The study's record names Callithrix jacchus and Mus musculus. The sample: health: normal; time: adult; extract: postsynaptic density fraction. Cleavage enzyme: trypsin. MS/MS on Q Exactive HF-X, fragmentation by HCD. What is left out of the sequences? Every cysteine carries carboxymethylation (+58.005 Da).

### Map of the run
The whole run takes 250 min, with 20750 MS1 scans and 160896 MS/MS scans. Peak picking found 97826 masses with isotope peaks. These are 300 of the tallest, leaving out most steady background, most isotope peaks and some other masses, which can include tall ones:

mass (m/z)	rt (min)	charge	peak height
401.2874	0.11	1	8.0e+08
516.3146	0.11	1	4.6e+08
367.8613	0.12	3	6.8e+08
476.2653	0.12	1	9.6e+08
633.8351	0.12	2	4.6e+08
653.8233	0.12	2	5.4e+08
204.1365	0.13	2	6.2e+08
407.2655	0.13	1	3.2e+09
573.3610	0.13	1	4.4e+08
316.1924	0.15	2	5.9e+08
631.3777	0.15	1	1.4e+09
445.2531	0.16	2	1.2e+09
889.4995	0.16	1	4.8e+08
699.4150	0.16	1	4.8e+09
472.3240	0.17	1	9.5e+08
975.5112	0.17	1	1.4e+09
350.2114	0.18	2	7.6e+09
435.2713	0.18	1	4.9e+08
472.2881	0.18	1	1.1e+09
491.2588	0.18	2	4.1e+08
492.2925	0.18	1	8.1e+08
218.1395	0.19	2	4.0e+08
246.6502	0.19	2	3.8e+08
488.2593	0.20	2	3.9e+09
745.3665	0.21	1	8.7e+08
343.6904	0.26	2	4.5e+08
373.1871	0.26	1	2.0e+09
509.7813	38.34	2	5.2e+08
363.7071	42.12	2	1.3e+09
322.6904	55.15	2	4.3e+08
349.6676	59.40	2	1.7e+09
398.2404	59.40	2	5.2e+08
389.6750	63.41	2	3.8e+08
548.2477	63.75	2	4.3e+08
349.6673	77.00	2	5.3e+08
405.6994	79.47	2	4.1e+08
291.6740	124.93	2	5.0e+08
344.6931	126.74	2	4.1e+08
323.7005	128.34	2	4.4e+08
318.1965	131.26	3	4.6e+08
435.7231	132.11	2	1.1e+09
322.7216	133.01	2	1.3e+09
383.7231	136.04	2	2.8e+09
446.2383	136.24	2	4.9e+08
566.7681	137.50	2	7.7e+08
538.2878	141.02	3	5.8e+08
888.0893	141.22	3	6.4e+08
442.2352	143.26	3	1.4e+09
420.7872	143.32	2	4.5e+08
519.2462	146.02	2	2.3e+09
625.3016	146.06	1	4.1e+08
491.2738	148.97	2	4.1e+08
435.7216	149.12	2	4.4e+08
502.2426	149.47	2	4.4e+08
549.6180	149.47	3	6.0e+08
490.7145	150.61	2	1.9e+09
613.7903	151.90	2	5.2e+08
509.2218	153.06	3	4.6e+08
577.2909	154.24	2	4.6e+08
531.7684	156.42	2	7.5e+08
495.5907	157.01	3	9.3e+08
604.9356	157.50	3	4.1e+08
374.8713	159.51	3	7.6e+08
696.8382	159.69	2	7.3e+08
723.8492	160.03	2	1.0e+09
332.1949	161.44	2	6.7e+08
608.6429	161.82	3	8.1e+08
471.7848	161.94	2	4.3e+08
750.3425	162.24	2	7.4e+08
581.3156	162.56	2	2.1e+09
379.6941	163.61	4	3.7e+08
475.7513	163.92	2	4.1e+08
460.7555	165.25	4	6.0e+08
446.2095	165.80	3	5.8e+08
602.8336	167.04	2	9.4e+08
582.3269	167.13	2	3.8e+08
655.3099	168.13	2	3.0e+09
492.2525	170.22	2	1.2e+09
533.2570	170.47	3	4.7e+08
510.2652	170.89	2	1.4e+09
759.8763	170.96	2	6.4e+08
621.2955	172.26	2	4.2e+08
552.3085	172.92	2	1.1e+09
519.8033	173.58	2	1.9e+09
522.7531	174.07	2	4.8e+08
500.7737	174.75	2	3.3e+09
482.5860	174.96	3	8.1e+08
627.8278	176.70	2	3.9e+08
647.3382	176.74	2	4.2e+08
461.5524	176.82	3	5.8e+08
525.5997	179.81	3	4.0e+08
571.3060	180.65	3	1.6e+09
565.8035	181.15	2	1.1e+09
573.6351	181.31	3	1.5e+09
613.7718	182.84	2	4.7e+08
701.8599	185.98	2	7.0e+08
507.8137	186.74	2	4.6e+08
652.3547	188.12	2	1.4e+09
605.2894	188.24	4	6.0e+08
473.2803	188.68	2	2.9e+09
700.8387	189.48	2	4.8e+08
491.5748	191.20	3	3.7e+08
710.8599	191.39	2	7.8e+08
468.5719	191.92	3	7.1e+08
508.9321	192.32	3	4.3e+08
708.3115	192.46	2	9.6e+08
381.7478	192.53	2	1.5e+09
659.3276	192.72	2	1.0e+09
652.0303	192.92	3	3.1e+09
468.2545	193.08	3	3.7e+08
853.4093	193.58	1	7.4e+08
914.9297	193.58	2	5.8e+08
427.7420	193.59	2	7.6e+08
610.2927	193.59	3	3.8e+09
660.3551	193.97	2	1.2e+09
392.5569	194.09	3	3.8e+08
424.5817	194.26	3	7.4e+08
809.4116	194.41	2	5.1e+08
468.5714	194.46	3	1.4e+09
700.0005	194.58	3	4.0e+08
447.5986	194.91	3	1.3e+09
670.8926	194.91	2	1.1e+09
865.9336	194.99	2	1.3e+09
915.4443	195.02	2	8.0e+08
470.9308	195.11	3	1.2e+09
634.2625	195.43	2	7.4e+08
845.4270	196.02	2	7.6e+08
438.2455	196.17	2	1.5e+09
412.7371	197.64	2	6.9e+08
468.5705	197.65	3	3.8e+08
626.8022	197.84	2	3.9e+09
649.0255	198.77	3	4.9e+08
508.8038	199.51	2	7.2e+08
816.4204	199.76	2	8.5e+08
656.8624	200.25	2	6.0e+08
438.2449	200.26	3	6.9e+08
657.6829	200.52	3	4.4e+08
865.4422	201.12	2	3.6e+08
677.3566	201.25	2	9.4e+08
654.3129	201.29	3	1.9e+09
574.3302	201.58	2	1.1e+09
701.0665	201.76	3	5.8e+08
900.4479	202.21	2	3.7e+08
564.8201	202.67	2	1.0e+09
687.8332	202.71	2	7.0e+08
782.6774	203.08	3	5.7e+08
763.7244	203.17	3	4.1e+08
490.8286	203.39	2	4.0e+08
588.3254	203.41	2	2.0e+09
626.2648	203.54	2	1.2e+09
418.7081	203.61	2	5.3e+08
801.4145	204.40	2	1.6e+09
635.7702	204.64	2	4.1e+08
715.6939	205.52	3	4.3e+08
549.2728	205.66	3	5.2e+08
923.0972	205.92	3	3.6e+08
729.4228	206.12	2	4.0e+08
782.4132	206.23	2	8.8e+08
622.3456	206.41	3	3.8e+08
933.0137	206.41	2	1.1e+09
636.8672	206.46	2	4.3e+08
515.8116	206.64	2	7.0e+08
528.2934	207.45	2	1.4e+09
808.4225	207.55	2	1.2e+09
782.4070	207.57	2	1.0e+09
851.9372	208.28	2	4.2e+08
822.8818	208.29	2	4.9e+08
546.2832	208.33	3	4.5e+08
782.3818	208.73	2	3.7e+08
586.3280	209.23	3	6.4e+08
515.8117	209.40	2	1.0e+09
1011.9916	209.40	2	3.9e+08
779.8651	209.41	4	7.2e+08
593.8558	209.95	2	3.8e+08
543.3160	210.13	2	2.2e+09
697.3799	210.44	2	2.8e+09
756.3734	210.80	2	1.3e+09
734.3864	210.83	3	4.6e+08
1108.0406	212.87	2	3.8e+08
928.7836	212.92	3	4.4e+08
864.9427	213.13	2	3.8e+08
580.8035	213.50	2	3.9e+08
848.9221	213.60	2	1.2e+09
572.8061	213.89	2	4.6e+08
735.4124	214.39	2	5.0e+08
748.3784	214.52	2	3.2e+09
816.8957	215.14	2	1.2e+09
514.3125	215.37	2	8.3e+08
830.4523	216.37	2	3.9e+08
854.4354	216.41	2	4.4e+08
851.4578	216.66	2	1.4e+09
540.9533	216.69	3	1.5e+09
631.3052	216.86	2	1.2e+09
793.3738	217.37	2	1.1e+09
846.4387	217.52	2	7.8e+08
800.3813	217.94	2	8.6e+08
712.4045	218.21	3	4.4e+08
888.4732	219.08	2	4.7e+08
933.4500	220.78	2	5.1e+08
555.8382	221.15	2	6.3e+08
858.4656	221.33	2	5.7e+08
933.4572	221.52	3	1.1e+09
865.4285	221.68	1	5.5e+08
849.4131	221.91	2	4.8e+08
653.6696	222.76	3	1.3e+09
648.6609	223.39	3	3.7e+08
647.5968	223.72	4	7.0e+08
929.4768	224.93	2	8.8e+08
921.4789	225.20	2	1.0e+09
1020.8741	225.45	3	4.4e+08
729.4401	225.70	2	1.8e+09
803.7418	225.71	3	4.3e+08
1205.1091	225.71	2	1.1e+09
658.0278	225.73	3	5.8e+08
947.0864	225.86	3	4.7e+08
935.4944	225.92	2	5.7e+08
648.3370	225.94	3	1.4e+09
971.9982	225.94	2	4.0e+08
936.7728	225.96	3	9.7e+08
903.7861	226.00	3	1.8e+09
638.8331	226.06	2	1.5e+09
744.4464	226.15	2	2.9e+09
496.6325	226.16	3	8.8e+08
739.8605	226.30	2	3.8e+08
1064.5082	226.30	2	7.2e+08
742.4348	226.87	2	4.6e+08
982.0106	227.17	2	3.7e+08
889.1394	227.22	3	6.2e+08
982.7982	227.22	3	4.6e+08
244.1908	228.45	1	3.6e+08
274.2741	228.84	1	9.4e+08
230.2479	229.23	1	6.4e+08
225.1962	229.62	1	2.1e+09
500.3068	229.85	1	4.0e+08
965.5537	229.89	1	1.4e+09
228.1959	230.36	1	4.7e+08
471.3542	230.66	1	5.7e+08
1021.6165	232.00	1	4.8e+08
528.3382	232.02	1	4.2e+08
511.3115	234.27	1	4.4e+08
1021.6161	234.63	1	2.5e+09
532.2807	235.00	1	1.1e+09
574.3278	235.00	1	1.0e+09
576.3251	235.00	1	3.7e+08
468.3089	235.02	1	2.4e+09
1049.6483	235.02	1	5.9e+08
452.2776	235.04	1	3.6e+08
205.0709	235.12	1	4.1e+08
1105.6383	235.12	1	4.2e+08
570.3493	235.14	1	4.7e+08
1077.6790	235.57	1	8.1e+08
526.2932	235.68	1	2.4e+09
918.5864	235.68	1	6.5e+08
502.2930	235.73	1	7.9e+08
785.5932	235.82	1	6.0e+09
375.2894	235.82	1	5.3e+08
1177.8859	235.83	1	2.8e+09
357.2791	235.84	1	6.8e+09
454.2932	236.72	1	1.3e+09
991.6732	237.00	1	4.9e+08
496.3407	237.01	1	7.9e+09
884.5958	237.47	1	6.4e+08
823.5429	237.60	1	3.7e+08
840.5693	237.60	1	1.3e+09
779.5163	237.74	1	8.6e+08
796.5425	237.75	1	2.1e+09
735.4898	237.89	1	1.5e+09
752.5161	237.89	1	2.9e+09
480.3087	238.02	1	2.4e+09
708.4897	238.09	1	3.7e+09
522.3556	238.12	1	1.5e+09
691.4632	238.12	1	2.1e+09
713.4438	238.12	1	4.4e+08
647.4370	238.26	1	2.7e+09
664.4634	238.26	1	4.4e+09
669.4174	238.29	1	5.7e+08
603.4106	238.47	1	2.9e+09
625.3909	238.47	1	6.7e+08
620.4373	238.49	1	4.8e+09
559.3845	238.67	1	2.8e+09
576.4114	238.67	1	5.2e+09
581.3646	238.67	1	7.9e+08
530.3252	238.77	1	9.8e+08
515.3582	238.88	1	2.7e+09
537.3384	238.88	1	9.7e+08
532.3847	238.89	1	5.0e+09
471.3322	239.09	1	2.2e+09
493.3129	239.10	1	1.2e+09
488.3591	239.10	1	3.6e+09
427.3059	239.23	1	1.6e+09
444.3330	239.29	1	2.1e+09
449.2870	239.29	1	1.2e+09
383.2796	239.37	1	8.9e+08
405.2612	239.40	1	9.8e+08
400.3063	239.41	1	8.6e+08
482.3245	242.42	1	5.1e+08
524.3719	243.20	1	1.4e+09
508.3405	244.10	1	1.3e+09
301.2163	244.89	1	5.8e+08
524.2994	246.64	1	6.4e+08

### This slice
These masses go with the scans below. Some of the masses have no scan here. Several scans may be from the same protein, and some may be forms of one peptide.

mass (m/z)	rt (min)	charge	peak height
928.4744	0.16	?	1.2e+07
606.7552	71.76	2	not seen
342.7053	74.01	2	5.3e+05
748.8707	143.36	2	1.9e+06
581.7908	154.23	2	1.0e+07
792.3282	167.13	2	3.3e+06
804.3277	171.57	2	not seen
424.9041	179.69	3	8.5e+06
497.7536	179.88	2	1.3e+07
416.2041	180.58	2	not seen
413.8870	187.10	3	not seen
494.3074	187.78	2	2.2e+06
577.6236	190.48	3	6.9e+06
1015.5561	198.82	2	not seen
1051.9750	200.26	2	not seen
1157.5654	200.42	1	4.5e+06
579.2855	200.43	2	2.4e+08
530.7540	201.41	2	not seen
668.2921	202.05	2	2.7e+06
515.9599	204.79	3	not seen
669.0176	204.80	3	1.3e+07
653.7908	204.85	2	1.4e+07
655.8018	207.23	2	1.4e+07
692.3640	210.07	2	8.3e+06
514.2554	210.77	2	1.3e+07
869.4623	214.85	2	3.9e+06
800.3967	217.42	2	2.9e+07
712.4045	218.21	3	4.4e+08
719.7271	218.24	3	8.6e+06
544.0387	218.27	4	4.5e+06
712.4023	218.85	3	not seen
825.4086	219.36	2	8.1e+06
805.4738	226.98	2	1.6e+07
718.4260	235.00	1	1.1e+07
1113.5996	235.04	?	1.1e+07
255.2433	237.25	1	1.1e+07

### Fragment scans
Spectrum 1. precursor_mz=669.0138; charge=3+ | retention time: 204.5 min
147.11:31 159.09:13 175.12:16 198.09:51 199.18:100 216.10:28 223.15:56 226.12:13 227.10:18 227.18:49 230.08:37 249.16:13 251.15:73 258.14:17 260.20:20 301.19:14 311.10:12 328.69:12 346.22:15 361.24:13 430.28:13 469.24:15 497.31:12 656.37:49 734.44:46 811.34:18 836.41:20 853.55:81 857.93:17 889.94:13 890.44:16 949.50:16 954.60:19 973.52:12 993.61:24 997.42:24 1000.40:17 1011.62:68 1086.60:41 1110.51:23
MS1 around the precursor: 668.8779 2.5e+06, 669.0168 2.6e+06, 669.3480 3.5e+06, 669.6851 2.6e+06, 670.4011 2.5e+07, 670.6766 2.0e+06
Annotated peaks:
m/z 147.11: y1
m/z 199.18: a2
m/z 227.18: b2
m/z 260.20: y2
m/z 361.24: y3
m/z 734.44: y6
m/z 857.93: y14-CH4SO²⁺
m/z 889.94: y14²⁺
m/z 890.44: y14²⁺+i
Possible sequences:
  ILYM[+15.9949]TDEFNKPYLTLK	probable
Another precursor seems to contribute: HLLEVEDLLQK [z=2] - b2 251.15, b7 836.41, b8 949.50, y8 973.52, y9 1086.60

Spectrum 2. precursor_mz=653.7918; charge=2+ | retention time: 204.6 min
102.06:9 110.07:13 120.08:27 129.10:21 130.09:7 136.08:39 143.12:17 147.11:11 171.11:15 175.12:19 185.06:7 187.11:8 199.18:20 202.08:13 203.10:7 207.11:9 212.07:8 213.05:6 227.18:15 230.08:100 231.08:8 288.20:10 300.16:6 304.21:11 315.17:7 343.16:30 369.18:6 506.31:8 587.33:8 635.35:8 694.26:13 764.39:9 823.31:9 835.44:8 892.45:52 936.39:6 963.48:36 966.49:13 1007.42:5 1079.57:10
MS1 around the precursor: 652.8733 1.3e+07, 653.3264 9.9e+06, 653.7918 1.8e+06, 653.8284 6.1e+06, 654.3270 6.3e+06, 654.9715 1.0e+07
Annotated peaks:
m/z 102.06: imm(E)
m/z 143.12: a2
m/z 171.11: b2
m/z 175.12: y1
m/z 300.16: b3
m/z 694.26: y5
m/z 823.31: y6
m/z 936.39: y7
m/z 1007.42: y8
Possible sequences:
  GLEALEGCWDR	probable

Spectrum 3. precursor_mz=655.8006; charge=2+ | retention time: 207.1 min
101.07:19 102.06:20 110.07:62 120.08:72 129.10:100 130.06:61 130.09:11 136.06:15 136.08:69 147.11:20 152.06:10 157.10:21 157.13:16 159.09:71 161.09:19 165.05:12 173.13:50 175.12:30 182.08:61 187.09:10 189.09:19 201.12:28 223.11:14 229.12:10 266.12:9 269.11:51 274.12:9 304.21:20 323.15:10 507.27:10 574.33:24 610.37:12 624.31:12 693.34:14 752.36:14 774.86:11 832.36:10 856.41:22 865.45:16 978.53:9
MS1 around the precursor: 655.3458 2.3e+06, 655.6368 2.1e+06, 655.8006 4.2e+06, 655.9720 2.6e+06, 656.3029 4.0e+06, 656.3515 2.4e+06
Annotated peaks:
m/z 101.07: imm(Q)
m/z 110.07: imm(H)
m/z 136.08: imm(Y)
m/z 157.13: a2
m/z 159.09: imm(W)
m/z 182.08: y1
m/z 269.11: y2
m/z 323.15: int GHQ
m/z 507.27: b5
m/z 693.34: b6
m/z 856.41: b7
Possible sequences:
  AIGHQWYWSY	confident

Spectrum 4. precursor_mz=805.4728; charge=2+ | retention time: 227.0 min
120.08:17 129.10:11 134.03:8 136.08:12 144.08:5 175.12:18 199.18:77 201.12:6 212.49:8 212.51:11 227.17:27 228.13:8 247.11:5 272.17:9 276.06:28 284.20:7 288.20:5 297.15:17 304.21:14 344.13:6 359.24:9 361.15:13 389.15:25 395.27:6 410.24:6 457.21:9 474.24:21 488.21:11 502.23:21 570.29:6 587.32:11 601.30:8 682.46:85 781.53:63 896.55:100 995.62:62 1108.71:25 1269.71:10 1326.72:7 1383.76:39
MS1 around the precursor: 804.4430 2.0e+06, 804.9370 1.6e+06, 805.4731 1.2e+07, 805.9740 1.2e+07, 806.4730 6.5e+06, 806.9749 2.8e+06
Annotated peaks:
m/z 175.12: y1
m/z 199.18: a2
m/z 227.17: b2
m/z 228.13: int LGG
m/z 276.06: int GGC
m/z 284.20: b3
m/z 288.20: y2
m/z 359.24: y3
m/z 389.15: int LGGC
m/z 395.27: int PLLA
m/z 474.24: a5
m/z 502.23: b5
m/z 682.46: y6
m/z 781.53: y7
m/z 896.55: y8
m/z 995.62: y9
m/z 1108.71: y10
m/z 1269.71: y11
m/z 1383.76: y13
Possible sequences:
  LLGGCLVDVPLLALR	confident

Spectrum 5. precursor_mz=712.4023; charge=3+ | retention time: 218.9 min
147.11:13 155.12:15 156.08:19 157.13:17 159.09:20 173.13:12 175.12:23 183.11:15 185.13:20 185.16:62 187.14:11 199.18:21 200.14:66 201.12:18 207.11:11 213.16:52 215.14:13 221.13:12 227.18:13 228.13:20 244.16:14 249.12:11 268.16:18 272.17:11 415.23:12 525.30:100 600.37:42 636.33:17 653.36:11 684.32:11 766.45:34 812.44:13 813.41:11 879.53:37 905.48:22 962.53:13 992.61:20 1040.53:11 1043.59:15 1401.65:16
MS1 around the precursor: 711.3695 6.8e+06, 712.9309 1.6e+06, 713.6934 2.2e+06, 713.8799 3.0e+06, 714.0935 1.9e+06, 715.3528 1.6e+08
Annotated peaks:
m/z 147.11: y1
m/z 159.09: imm(W)
m/z 185.16: a2
m/z 213.16: b2
m/z 268.16: int AVP
m/z 600.37: y6
m/z 905.48: y17²⁺
m/z 1043.59: y10
Possible sequences:
  VLISSQDVLHSWAVPSLGVK	probable
Another precursor seems to contribute: ALTFLLLQPPSPK [z=2] - b2 185.13, y2 244.16, y5 525.30, y7 766.45, y8 879.53, y9 992.61

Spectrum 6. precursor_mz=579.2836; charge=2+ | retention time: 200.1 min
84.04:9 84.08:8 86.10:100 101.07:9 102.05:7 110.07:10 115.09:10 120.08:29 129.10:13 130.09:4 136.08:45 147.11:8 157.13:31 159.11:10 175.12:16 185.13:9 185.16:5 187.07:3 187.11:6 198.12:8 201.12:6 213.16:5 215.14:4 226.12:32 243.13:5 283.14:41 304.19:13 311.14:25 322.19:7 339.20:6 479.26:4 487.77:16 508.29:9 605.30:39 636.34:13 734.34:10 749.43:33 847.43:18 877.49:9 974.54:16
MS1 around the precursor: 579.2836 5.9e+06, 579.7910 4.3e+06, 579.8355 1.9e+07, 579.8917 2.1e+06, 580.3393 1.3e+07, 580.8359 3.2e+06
Annotated peaks:
m/z 84.04: imm(E-H2O)
m/z 86.10: imm(L/I)
m/z 102.05: imm(E)
m/z 120.08: imm(F)
m/z 136.08: imm(Y)
m/z 175.12: y1
m/z 187.07: int GE
m/z 215.14: int LE-CO
m/z 243.13: int LE
m/z 283.14: a2
m/z 311.14: b2
m/z 322.19: y2
m/z 605.30: y5
m/z 734.34: y6
m/z 847.43: y7
Possible sequences:
  YFLEPGEFR	confident

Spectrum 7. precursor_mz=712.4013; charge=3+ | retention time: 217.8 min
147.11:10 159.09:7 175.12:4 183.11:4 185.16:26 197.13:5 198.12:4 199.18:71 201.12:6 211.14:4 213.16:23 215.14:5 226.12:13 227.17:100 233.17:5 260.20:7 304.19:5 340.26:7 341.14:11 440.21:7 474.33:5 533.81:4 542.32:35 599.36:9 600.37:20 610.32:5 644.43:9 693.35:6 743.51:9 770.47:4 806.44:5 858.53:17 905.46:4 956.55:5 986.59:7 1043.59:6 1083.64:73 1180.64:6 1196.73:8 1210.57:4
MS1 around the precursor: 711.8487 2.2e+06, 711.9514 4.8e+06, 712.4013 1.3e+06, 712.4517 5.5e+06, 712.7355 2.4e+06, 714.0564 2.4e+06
The same precursor as scan 5. Shared peaks include scan 5's b2, y1, y6 and y10.
Annotated peaks:
m/z 147.11: y1
m/z 159.09: imm(W)
m/z 185.16: a2
m/z 213.16: b2
m/z 600.37: y6
m/z 770.47: y8
m/z 956.55: y9
m/z 1043.59: y10
m/z 1180.64: y11
Possible sequences:
  VLISSQDVLHSWAVPSLGVK	probable
Another precursor seems to contribute: IIIPQDVGLTILK [z=2] - b2 227.17, y2 260.20, b3 340.26, y4 474.33, y6 644.43, y8 858.53, y9 986.59, y10 1083.64

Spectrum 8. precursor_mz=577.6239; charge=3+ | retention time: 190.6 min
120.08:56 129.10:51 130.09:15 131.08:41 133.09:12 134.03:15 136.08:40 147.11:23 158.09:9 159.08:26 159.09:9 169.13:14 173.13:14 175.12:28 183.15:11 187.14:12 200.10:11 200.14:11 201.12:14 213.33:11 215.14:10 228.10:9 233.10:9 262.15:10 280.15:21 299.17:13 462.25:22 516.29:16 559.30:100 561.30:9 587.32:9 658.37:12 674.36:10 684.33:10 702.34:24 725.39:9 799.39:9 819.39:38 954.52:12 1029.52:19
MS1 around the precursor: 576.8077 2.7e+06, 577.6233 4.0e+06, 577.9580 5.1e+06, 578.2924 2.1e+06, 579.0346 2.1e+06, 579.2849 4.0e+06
Annotated peaks:
m/z 131.08: a2
m/z 158.09: y1-NH3
m/z 159.08: b2
m/z 175.12: y1
m/z 228.10: b3-H2O
m/z 280.15: y5²⁺
m/z 462.25: y4
m/z 559.30: y5
m/z 587.32: b6
m/z 658.37: y6
m/z 684.33: b7-H2O
m/z 702.34: b7
m/z 799.39: b8
m/z 819.39: y7
m/z 1029.52: y9
Possible sequences:
  SASVNKDPICVPGVMR	confident

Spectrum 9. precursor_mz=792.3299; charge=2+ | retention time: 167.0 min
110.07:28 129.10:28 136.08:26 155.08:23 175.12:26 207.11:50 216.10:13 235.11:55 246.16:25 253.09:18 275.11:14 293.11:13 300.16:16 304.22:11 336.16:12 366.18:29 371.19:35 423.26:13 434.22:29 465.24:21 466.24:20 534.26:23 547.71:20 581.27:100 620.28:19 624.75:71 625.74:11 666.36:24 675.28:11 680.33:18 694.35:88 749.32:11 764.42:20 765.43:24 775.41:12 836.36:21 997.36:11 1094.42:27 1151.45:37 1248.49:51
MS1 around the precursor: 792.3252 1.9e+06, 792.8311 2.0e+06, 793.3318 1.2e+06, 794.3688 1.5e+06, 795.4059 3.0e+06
Annotated peaks:
m/z 155.08: int PG
m/z 175.12: y1
m/z 207.11: a2
m/z 235.11: b2
m/z 336.16: b3
m/z 434.22: y3
m/z 547.71: y9²⁺
m/z 620.28: y5
m/z 624.75: y11²⁺
m/z 675.28: y12²⁺
m/z 749.32: y6
m/z 836.36: y7
m/z 997.36: y8
m/z 1094.42: y9
m/z 1151.45: y10
m/z 1248.49: y11
Possible sequences:
  SFTPGPCSEADMQR	confident

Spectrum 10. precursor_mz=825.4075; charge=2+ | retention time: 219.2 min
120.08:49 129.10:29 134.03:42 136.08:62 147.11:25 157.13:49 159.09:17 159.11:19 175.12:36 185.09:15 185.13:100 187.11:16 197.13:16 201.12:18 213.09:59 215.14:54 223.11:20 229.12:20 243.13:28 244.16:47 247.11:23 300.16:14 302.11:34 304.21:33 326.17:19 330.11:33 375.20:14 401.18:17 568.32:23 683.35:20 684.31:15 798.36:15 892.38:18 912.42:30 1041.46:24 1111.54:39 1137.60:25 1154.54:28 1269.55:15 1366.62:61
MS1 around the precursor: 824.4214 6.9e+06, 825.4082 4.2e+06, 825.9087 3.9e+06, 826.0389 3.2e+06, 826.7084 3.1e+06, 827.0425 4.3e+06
Annotated peaks:
m/z 120.08: imm(F)
m/z 157.13: a2
m/z 175.12: y1
m/z 185.13: b2
m/z 326.17: int PDL
m/z 568.32: y4
m/z 683.35: y5
m/z 912.42: y7
m/z 1041.46: y8
m/z 1154.54: y9
m/z 1366.62: y11
Possible sequences:
  ALVPDLENDDFFVR	confident

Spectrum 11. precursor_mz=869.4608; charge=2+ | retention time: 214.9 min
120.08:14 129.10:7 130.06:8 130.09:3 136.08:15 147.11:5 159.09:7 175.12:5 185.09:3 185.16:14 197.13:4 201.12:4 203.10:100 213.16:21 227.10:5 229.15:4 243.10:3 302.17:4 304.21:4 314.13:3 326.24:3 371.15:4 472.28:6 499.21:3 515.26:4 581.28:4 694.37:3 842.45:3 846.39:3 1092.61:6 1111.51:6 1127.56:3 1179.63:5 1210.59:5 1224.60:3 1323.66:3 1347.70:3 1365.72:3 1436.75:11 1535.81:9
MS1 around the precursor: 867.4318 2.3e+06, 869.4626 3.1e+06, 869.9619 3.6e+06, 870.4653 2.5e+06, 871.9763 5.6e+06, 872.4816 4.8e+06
Annotated peaks:
m/z 159.09: imm(W)
m/z 185.09: y2-H2O
m/z 185.16: a2
m/z 197.13: int VP
m/z 201.12: int IS
m/z 203.10: y2
m/z 213.16: b2
m/z 302.17: y3
m/z 326.24: b3
m/z 842.45: b8
m/z 1092.61: b10
m/z 1179.63: b11
m/z 1347.70: b12-H2O
m/z 1365.72: b12
m/z 1436.75: b13
m/z 1535.81: b14
Possible sequences:
  VLISSQDVLHSWAVPS	confident

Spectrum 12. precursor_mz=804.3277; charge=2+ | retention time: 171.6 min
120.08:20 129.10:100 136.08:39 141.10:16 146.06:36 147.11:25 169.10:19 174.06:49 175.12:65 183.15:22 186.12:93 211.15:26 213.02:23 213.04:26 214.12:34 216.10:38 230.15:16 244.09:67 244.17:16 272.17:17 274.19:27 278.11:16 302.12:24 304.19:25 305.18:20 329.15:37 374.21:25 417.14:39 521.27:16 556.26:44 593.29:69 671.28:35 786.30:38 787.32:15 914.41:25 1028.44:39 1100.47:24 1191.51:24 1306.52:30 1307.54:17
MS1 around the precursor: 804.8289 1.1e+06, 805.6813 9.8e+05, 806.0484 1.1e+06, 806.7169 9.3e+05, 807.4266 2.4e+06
Annotated peaks:
m/z 136.08: imm(Y)
m/z 146.06: a1
m/z 174.06: b1
m/z 175.12: y1
m/z 302.12: b2
m/z 417.14: b3
m/z 556.26: y4
m/z 671.28: y5
m/z 786.30: y6
m/z 914.41: y7
m/z 1028.44: y8
m/z 1191.51: y9
m/z 1306.52: y10
Possible sequences:
  [+42.0106]-MQDYNKDDMSYR	confident

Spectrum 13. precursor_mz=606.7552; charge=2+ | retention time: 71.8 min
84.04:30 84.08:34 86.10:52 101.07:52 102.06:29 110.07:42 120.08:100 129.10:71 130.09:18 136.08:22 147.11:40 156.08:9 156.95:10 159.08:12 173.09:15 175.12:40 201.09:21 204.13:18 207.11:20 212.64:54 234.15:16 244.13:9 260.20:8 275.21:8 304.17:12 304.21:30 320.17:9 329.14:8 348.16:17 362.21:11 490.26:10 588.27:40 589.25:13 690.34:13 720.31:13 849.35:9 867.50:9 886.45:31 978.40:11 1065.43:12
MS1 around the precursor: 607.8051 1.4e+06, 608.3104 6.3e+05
Annotated peaks:
m/z 84.04: imm(E-H2O)
m/z 102.06: imm(E)
m/z 120.08: imm(F)
m/z 175.12: y1
m/z 207.11: a2
m/z 490.26: y4
m/z 720.31: y6
m/z 849.35: y7
m/z 978.40: y8
m/z 1065.43: y9
Possible sequences:
  FSEEDDSVER	confident

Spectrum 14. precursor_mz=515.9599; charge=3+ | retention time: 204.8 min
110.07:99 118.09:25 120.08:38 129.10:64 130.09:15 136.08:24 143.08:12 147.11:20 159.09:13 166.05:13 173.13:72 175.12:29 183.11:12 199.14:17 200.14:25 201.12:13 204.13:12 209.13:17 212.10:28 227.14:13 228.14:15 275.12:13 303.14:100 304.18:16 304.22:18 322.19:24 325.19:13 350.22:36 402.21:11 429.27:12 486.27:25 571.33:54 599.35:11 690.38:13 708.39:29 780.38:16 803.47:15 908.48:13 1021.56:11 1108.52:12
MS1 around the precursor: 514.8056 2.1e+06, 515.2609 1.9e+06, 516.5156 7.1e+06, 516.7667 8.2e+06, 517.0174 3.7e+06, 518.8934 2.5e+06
Annotated peaks:
m/z 136.08: imm(Y)
m/z 173.13: a2
m/z 175.12: y1
m/z 183.11: b2-H2O
m/z 201.12: b2
m/z 780.38: y6
m/z 908.48: y7
m/z 1021.56: y8
Possible sequences:
  SIPNIIKDDLYVR	probable

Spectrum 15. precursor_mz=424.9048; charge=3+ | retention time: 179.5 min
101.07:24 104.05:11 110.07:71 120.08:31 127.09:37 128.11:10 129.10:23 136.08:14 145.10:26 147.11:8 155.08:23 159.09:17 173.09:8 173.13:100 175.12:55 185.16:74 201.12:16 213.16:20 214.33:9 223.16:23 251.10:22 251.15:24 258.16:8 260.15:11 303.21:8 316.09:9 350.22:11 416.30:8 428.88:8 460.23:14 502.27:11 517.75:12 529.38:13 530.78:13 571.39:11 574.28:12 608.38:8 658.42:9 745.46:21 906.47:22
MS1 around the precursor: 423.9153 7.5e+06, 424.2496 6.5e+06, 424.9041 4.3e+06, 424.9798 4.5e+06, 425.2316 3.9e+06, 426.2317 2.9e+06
Annotated peaks:
m/z 175.12: y1
m/z 185.16: a2
m/z 213.16: b2
m/z 303.21: y2
m/z 316.09: int GPC
m/z 416.30: y3
m/z 502.27: y8²⁺
m/z 529.38: y4
m/z 530.78: y9²⁺
m/z 658.42: y5
m/z 745.46: y6
m/z 906.47: y7
Possible sequences:
  VLGPCSEILKR	confident

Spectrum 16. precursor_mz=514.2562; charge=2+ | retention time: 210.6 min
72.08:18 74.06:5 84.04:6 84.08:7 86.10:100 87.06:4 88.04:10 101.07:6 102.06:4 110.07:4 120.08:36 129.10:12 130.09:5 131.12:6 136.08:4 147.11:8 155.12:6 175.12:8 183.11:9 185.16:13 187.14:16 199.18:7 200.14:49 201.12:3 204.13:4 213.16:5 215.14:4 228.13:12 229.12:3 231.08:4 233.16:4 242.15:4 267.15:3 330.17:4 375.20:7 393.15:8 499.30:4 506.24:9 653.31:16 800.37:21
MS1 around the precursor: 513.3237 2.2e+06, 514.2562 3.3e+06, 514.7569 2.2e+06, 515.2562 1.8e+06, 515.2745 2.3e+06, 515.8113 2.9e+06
Annotated peaks:
m/z 86.10: imm(L/I)
m/z 87.06: a1
m/z 120.08: imm(F)
m/z 175.12: y1
m/z 200.14: a2
m/z 228.13: b2
m/z 375.20: b3
m/z 393.15: y3
m/z 506.24: y4
m/z 653.31: y5
m/z 800.37: y6
Possible sequences:
  NLFFLGCR	confident

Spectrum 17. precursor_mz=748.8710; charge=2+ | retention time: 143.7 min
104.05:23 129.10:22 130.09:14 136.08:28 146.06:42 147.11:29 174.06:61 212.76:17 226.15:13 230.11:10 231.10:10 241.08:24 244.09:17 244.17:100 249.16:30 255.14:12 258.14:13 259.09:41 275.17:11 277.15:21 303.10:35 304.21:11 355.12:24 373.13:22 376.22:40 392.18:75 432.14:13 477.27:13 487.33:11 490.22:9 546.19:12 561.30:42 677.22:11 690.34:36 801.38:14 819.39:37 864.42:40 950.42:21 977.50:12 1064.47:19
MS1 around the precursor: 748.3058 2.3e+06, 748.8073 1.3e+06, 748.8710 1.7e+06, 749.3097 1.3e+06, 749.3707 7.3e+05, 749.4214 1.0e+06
Annotated peaks:
m/z 136.08: imm(Y)
m/z 249.16: a2
m/z 277.15: b2
m/z 392.18: b3
m/z 690.34: b6
m/z 864.42: y8
m/z 977.50: y9
Possible sequences:
  YLDQIGNTTTSQR	probable

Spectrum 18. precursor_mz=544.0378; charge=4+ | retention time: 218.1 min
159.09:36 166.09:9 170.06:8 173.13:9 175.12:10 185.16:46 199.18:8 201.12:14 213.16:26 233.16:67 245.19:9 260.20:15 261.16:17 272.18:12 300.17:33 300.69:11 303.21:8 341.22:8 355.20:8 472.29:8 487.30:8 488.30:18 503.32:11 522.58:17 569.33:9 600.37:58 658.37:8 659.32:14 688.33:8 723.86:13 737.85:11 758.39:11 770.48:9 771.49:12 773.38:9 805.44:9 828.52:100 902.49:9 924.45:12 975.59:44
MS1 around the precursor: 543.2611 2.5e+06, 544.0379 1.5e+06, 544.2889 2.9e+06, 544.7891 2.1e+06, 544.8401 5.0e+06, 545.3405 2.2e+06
Annotated peaks:
m/z 159.09: imm(W)
m/z 185.16: a2
m/z 213.16: b2
m/z 300.69: y6²⁺
m/z 303.21: y3
m/z 341.22: y7-H2O²⁺
m/z 355.20: int AVPS
m/z 503.32: y5
m/z 600.37: y6
m/z 737.85: b13²⁺
m/z 770.48: y8
m/z 773.38: y14²⁺
m/z 924.45: y17²⁺
Possible sequences:
  VLISSQDVLHSWAVPSLGVK plus a calcium ion in place of two protons (+37.947 Da), site not determined	possible

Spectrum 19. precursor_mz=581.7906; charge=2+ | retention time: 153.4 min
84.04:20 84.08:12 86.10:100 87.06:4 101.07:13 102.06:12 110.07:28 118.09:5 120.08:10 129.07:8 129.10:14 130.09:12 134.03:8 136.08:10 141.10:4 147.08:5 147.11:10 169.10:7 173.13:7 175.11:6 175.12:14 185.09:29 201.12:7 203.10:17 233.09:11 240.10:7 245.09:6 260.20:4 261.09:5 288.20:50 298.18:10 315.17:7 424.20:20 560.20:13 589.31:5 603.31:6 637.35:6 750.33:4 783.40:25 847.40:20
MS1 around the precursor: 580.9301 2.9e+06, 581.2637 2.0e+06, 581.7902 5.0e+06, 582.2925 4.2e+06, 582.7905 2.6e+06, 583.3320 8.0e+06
Annotated peaks:
m/z 84.04: imm(E-H2O)
m/z 86.10: imm(L/I)
m/z 102.06: imm(E)
m/z 175.11: a2
m/z 175.12: y1
m/z 185.09: b2-H2O
m/z 203.10: b2
m/z 245.09: int PM[+15.9949]
m/z 288.20: y2
m/z 298.18: b3-H2O
m/z 424.20: y7²⁺
m/z 560.20: int PM[+15.9949]EAD
m/z 603.31: y5
m/z 783.40: y7-CH4SO
m/z 847.40: y7
Possible sequences:
  TTLPM[+15.9949]EADIR	confident

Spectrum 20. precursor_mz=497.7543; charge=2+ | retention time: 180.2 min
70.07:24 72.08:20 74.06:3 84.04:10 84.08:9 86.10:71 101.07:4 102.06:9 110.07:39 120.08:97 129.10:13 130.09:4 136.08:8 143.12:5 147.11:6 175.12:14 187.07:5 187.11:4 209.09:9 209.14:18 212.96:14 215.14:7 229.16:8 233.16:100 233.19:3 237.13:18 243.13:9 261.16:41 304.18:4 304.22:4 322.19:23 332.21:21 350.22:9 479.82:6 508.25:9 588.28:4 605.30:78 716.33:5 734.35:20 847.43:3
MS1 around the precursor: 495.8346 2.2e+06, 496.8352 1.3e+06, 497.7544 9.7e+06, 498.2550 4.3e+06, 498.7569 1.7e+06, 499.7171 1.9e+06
Relative to scan 6, this peptide measures about 163.06 Da lighter. The peaks in common include that scan's y1, y2, y5, y6 and y7.
Annotated peaks:
m/z 70.07: imm(P)
m/z 84.04: imm(E-H2O)
m/z 86.10: imm(L/I)
m/z 102.06: imm(E)
m/z 120.08: imm(F)
m/z 175.12: y1
m/z 187.07: int GE
m/z 215.14: int LE-CO
m/z 233.16: a2
m/z 243.13: int LE
m/z 261.16: b2
m/z 322.19: y2
m/z 508.25: y4
m/z 588.28: y5-NH3
m/z 605.30: y5
m/z 716.33: y6-H2O
m/z 734.35: y6
m/z 847.43: y7
Possible sequences:
  FLEPGEFR	confident

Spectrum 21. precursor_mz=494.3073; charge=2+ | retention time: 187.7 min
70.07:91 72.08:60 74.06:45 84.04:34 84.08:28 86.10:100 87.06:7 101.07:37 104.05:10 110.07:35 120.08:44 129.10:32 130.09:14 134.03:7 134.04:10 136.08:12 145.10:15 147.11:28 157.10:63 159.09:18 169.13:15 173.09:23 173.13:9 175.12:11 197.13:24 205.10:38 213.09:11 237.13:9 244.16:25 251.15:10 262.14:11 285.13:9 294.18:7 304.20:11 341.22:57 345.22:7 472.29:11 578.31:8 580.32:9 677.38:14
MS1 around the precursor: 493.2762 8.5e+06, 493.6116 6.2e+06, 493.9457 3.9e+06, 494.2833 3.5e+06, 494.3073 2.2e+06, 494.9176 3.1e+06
Annotated peaks:
m/z 72.08: imm(V)
m/z 74.06: a1
m/z 84.04: imm(E-H2O)
m/z 84.08: imm(K-NH3)
m/z 86.10: imm(L/I)
m/z 129.10: y1-H2O
m/z 130.09: y1-NH3
m/z 145.10: a2
m/z 147.11: y1
m/z 173.09: b2
m/z 237.13: y4-NH3²⁺
m/z 244.16: a3
m/z 472.29: y4-H2O
Possible sequences:
  TAVLLTELK	probable

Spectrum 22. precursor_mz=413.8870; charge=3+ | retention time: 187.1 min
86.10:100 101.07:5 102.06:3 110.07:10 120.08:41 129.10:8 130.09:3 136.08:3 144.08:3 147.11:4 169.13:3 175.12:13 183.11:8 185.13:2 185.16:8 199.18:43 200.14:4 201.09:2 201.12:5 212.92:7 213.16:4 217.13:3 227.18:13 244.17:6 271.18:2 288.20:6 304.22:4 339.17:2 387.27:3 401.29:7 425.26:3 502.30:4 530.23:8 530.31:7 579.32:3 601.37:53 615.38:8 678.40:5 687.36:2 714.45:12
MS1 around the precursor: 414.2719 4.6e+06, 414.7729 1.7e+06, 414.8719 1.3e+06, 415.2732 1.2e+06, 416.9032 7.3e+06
Annotated peaks: -
Possible sequences: unknown

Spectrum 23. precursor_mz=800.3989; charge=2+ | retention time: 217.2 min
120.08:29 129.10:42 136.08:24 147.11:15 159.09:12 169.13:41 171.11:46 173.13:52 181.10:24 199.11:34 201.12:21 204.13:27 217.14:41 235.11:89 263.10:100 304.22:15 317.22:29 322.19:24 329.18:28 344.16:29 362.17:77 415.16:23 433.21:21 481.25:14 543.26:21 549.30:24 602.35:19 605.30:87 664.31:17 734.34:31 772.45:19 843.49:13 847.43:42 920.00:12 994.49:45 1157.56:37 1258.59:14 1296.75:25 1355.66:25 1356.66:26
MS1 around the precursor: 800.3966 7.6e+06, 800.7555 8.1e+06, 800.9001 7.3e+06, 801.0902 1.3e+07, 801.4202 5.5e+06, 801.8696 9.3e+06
Against scan 6, the neutral mass is about 442.23 Da heavier. Recurring here: scan 6's y2, y5, y6 and y7.
Annotated peaks:
m/z 120.08: imm(F)
m/z 136.08: imm(Y)
m/z 217.14: a2
m/z 322.19: y2
m/z 344.16: int PTY-H2O
m/z 362.17: int PTY
m/z 605.30: y5
m/z 734.34: y6
m/z 847.43: y7
m/z 994.49: y8
m/z 1157.56: y9
m/z 1258.59: y10
m/z 1355.66: y11
m/z 1356.66: y11+i
Possible sequences:
  IMPTYFLEPGEFR	confident

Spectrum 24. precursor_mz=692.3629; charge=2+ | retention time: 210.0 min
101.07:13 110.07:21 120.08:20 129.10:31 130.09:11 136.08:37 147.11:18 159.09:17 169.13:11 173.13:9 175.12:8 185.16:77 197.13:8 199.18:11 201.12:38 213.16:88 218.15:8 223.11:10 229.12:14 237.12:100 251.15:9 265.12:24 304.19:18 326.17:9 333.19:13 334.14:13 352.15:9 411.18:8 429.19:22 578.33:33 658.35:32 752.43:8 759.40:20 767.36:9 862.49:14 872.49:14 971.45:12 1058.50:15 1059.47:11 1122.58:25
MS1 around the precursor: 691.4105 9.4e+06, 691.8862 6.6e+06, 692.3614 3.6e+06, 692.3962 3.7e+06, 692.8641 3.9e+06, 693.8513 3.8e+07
Annotated peaks:
m/z 101.07: imm(Q)
m/z 110.07: imm(H)
m/z 159.09: imm(W)
m/z 185.16: a2
m/z 213.16: b2
m/z 411.18: y3-H2O
m/z 429.19: y3
m/z 971.45: y8
m/z 1058.50: y9
Possible sequences:
  VLISSQDVLHSW	likely

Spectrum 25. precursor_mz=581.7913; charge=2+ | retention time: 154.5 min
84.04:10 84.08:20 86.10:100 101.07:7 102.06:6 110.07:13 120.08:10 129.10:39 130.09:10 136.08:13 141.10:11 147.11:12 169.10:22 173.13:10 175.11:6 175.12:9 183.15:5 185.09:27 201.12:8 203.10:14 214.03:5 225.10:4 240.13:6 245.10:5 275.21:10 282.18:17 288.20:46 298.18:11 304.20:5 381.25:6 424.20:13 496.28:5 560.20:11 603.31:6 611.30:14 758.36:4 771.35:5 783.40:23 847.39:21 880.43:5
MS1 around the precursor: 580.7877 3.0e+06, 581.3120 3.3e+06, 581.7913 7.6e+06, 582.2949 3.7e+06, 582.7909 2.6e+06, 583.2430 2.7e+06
The same precursor as scan 19. The peaks in common include scan 19's b2, y2, y5, y7 and y7²⁺.
Annotated peaks:
m/z 84.04: imm(E-H2O)
m/z 86.10: imm(L/I)
m/z 102.06: imm(E)
m/z 175.11: a2
m/z 185.09: b2-H2O
m/z 203.10: b2
m/z 245.10: int PM[+15.9949]
m/z 288.20: y2
m/z 298.18: b3-H2O
m/z 424.20: y7²⁺
m/z 496.28: b5-CH4SO
m/z 560.20: int PM[+15.9949]EAD
m/z 603.31: y5
m/z 783.40: y7-CH4SO
m/z 847.39: y7
Possible sequences:
  TTLPM[+15.9949]EADIR	confident

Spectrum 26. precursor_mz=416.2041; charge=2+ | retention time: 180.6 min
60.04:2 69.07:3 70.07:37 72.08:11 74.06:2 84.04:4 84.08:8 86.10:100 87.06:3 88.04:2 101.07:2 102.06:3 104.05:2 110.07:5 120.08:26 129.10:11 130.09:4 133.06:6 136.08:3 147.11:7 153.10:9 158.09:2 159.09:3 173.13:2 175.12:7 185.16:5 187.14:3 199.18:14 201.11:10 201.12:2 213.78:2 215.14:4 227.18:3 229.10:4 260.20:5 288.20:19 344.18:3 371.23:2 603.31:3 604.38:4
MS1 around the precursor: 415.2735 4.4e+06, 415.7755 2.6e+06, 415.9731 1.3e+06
Annotated peaks: -
Possible sequences: no reliable match

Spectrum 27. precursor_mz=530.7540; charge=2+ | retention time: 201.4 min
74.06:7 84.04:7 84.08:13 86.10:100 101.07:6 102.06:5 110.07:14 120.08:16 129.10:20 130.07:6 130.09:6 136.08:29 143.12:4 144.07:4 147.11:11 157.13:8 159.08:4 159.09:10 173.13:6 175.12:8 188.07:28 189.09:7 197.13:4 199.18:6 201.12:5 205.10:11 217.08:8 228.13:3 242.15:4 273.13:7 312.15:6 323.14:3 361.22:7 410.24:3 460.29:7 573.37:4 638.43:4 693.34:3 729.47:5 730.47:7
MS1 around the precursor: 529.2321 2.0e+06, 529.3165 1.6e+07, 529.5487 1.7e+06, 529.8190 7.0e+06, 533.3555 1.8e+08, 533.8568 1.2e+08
Annotated peaks:
m/z 84.04: imm(Q-NH3)
m/z 86.10: imm(L/I)
m/z 101.07: imm(Q)
m/z 110.07: imm(H)
m/z 136.08: imm(Y)
m/z 157.13: a2
m/z 159.09: imm(W)
m/z 205.10: y1
m/z 242.15: b3
m/z 323.14: int GHQ
m/z 693.34: b6
Possible sequences:
  AIGHQWYW	unlikely

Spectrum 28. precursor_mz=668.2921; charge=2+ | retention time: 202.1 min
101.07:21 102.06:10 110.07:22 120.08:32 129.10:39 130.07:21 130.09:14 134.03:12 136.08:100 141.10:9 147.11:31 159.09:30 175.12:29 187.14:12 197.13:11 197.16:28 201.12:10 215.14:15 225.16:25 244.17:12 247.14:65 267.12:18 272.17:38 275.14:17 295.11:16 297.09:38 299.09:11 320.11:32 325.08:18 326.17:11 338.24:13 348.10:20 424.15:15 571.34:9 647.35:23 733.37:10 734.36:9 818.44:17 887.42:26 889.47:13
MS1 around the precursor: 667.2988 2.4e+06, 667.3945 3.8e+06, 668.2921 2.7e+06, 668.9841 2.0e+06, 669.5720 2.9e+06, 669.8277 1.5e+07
Annotated peaks:
m/z 102.06: imm(E)
m/z 129.10: y1-H2O
m/z 130.09: y1-NH3
m/z 134.03: a1
m/z 147.11: y1
m/z 159.09: imm(W)
m/z 320.11: a2
m/z 348.10: b2
m/z 887.42: y7
Possible sequences:
  CWTPEDVNWK	probable

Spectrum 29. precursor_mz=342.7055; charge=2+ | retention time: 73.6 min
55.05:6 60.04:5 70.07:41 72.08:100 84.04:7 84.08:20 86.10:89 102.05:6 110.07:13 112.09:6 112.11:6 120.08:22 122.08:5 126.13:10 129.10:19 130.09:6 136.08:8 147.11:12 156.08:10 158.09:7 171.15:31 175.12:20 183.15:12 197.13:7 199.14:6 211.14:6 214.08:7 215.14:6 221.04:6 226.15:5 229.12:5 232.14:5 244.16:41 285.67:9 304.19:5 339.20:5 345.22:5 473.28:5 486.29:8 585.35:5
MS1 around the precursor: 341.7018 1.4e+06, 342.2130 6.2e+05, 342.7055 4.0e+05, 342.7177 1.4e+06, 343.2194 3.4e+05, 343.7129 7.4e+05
Annotated peaks: -
Possible sequences: unknown

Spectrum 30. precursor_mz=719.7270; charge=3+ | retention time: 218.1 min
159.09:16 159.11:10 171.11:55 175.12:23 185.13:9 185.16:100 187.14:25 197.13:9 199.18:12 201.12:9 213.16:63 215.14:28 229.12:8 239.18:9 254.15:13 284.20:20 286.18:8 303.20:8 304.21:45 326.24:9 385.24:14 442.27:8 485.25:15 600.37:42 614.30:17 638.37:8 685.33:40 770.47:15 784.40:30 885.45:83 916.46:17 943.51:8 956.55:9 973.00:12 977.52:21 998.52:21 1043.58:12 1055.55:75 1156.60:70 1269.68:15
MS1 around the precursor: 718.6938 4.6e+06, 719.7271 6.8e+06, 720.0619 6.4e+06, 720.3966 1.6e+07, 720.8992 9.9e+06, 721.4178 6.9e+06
Annotated peaks:
m/z 159.09: imm(W)
m/z 185.16: a2
m/z 213.16: b2
m/z 286.18: y3-NH3
m/z 303.20: y3
m/z 326.24: b3
m/z 600.37: y6
m/z 770.47: y8
m/z 916.46: y17²⁺
m/z 956.55: y9
m/z 973.00: y18²⁺
m/z 977.52: b9
m/z 1043.58: y10
Possible sequences:
  VLISSQDVLHSWAVPSLGVK, carrying a sodium ion in place of a proton (+21.982 Da) at an undetermined site	possible

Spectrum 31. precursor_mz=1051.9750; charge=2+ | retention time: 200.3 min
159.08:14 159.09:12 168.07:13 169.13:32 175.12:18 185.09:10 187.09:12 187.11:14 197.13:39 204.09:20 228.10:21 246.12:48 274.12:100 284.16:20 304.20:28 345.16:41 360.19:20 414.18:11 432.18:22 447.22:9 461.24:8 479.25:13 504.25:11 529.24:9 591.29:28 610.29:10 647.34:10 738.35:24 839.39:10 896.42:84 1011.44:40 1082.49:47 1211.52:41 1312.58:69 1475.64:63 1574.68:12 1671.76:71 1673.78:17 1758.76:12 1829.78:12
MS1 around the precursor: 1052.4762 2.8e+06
Annotated peaks:
m/z 159.08: int AS
m/z 159.09: imm(W)
m/z 169.13: int PV-CO
m/z 175.12: y1
m/z 185.09: int SP
m/z 197.13: int PV
m/z 246.12: a2
m/z 274.12: b2
m/z 284.16: int SPV
m/z 345.16: b3
m/z 360.19: int PVY
m/z 414.18: b4-H2O
m/z 432.18: b4
m/z 447.22: int SPVY
m/z 461.24: int PVYT
m/z 504.25: y4
m/z 529.24: b5
m/z 591.29: y5
m/z 610.29: b6-H2O
m/z 738.35: y6
m/z 839.39: y7
m/z 896.42: y8
m/z 1011.44: y9
m/z 1082.49: y10
m/z 1211.52: y11
m/z 1312.58: y12
m/z 1475.64: y13
m/z 1574.68: y14
m/z 1671.76: y15
Possible sequences:
  SWASPVYTEADGTFSSNQR	confident

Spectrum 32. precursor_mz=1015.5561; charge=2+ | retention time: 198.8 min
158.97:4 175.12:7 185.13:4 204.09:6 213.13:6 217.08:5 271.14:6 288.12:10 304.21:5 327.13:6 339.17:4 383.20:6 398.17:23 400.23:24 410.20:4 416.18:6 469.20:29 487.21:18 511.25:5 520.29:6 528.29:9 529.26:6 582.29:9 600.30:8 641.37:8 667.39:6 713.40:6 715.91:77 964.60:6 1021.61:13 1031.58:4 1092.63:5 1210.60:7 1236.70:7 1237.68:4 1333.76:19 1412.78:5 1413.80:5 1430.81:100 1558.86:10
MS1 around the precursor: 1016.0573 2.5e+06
Annotated peaks:
m/z 175.12: y1
m/z 185.13: b2
m/z 217.08: int SE
m/z 288.12: int SEA
m/z 339.17: int PPGS
m/z 383.20: b4-H2O
m/z 400.23: y3
m/z 410.20: int PPGSA
m/z 511.25: b6-H2O
m/z 528.29: y4
m/z 529.26: b6
m/z 582.29: b7-H2O
m/z 600.30: b7
m/z 641.37: y5
m/z 667.39: y13²⁺
m/z 715.91: y14²⁺
m/z 964.60: y8
m/z 1021.61: y9
m/z 1092.63: y10
m/z 1236.70: y12
m/z 1333.76: y13
m/z 1412.78: y14-H2O
m/z 1413.80: y14-NH3
m/z 1430.81: y14
m/z 1558.86: y16
Possible sequences:
  AISEAGAPPGSAGPLLLQPQR	confident

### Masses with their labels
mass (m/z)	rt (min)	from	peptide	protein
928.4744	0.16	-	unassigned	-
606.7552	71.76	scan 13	FSEEDDSVER	LMO7
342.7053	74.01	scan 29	unassigned	-
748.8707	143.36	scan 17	YLDQIGNTTTSQR	LMO7
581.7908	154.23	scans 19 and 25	TTLPM[+15.9949]EADIR	COX2
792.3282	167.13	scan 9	SFTPGPCSEADMQR	LMO7
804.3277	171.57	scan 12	[+42.0106]-MQDYNKDDMSYR	LMO7
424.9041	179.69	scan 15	VLGPCSEILKR	Prkar1b
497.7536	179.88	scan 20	FLEPGEFR	COX2
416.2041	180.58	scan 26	unassigned	-
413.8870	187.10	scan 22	unassigned	-
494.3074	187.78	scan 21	TAVLLTELK	JAKMIP3
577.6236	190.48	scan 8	SASVNKDPICVPGVMR	LMO7
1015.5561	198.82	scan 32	AISEAGAPPGSAGPLLLQPQR	TMEM121B
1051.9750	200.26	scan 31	SWASPVYTEADGTFSSNQR	LMO7
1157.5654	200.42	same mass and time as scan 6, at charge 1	YFLEPGEFR	COX2
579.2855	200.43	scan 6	YFLEPGEFR	COX2
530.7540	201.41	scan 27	AIGHQWYW (only a guess)	COX2, if the peptide is right
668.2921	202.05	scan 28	CWTPEDVNWK	LMO7
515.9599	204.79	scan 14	SIPNIIKDDLYVR	LMO7
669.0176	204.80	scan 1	ILYM[+15.9949]TDEFNKPYLTLK	COX2
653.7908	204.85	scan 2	GLEALEGCWDR	TMEM121B
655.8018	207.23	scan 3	AIGHQWYWSY	COX2
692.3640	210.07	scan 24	VLISSQDVLHSW (uncertain)	COX2, if the peptide is right
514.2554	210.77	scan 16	NLFFLGCR	TMEM121B
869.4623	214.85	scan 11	VLISSQDVLHSWAVPS	COX2
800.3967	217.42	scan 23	IMPTYFLEPGEFR	COX2
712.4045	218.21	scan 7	VLISSQDVLHSWAVPSLGVK	COX2
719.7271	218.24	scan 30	VLISSQDVLHSWAVPSLGVK and a sodium ion in place of a proton (+21.982 Da), position not fixed by the fragments (only a guess)	COX2, if the peptide is right
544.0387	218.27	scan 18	VLISSQDVLHSWAVPSLGVK and a calcium ion in place of two protons (+37.947 Da), position not fixed by the fragments (only a guess)	COX2, if the peptide is right
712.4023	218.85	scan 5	VLISSQDVLHSWAVPSLGVK	COX2
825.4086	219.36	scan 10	ALVPDLENDDFFVR	LMO7
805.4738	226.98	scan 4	LLGGCLVDVPLLALR	TMEM121B
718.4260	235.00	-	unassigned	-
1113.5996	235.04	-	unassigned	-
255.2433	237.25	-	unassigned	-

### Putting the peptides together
- Scans 1, 3, 5, 6, 7, 11, 19, 20, 23 and 25: 8 peptides of Cytochrome c oxidase subunit 2 (COX2, E1CJB2). These scans cover residues 83-108, 122-134 and 142-171 of its 229 residues. Scans 18, 24, 27 and 30 may belong here too.
- Scans 2, 4, 16 and 32: 4 peptides of Transmembrane protein 121B (TMEM121B, A0A2R8MPT1). These scans cover residues 370-390, 472-486 and 504-522 of its 579 residues.
- Scans 8, 9, 10, 12, 13, 14, 17, 28 and 31: 9 peptides of LIM domain 7 (LMO7, A0A5F4WI15). These scans cover residues 234-245, 290-308, 340-352, 372-381, 521-534, 555-564, 674-687, 1496-1508 and 1547-1562 of its 1726 residues.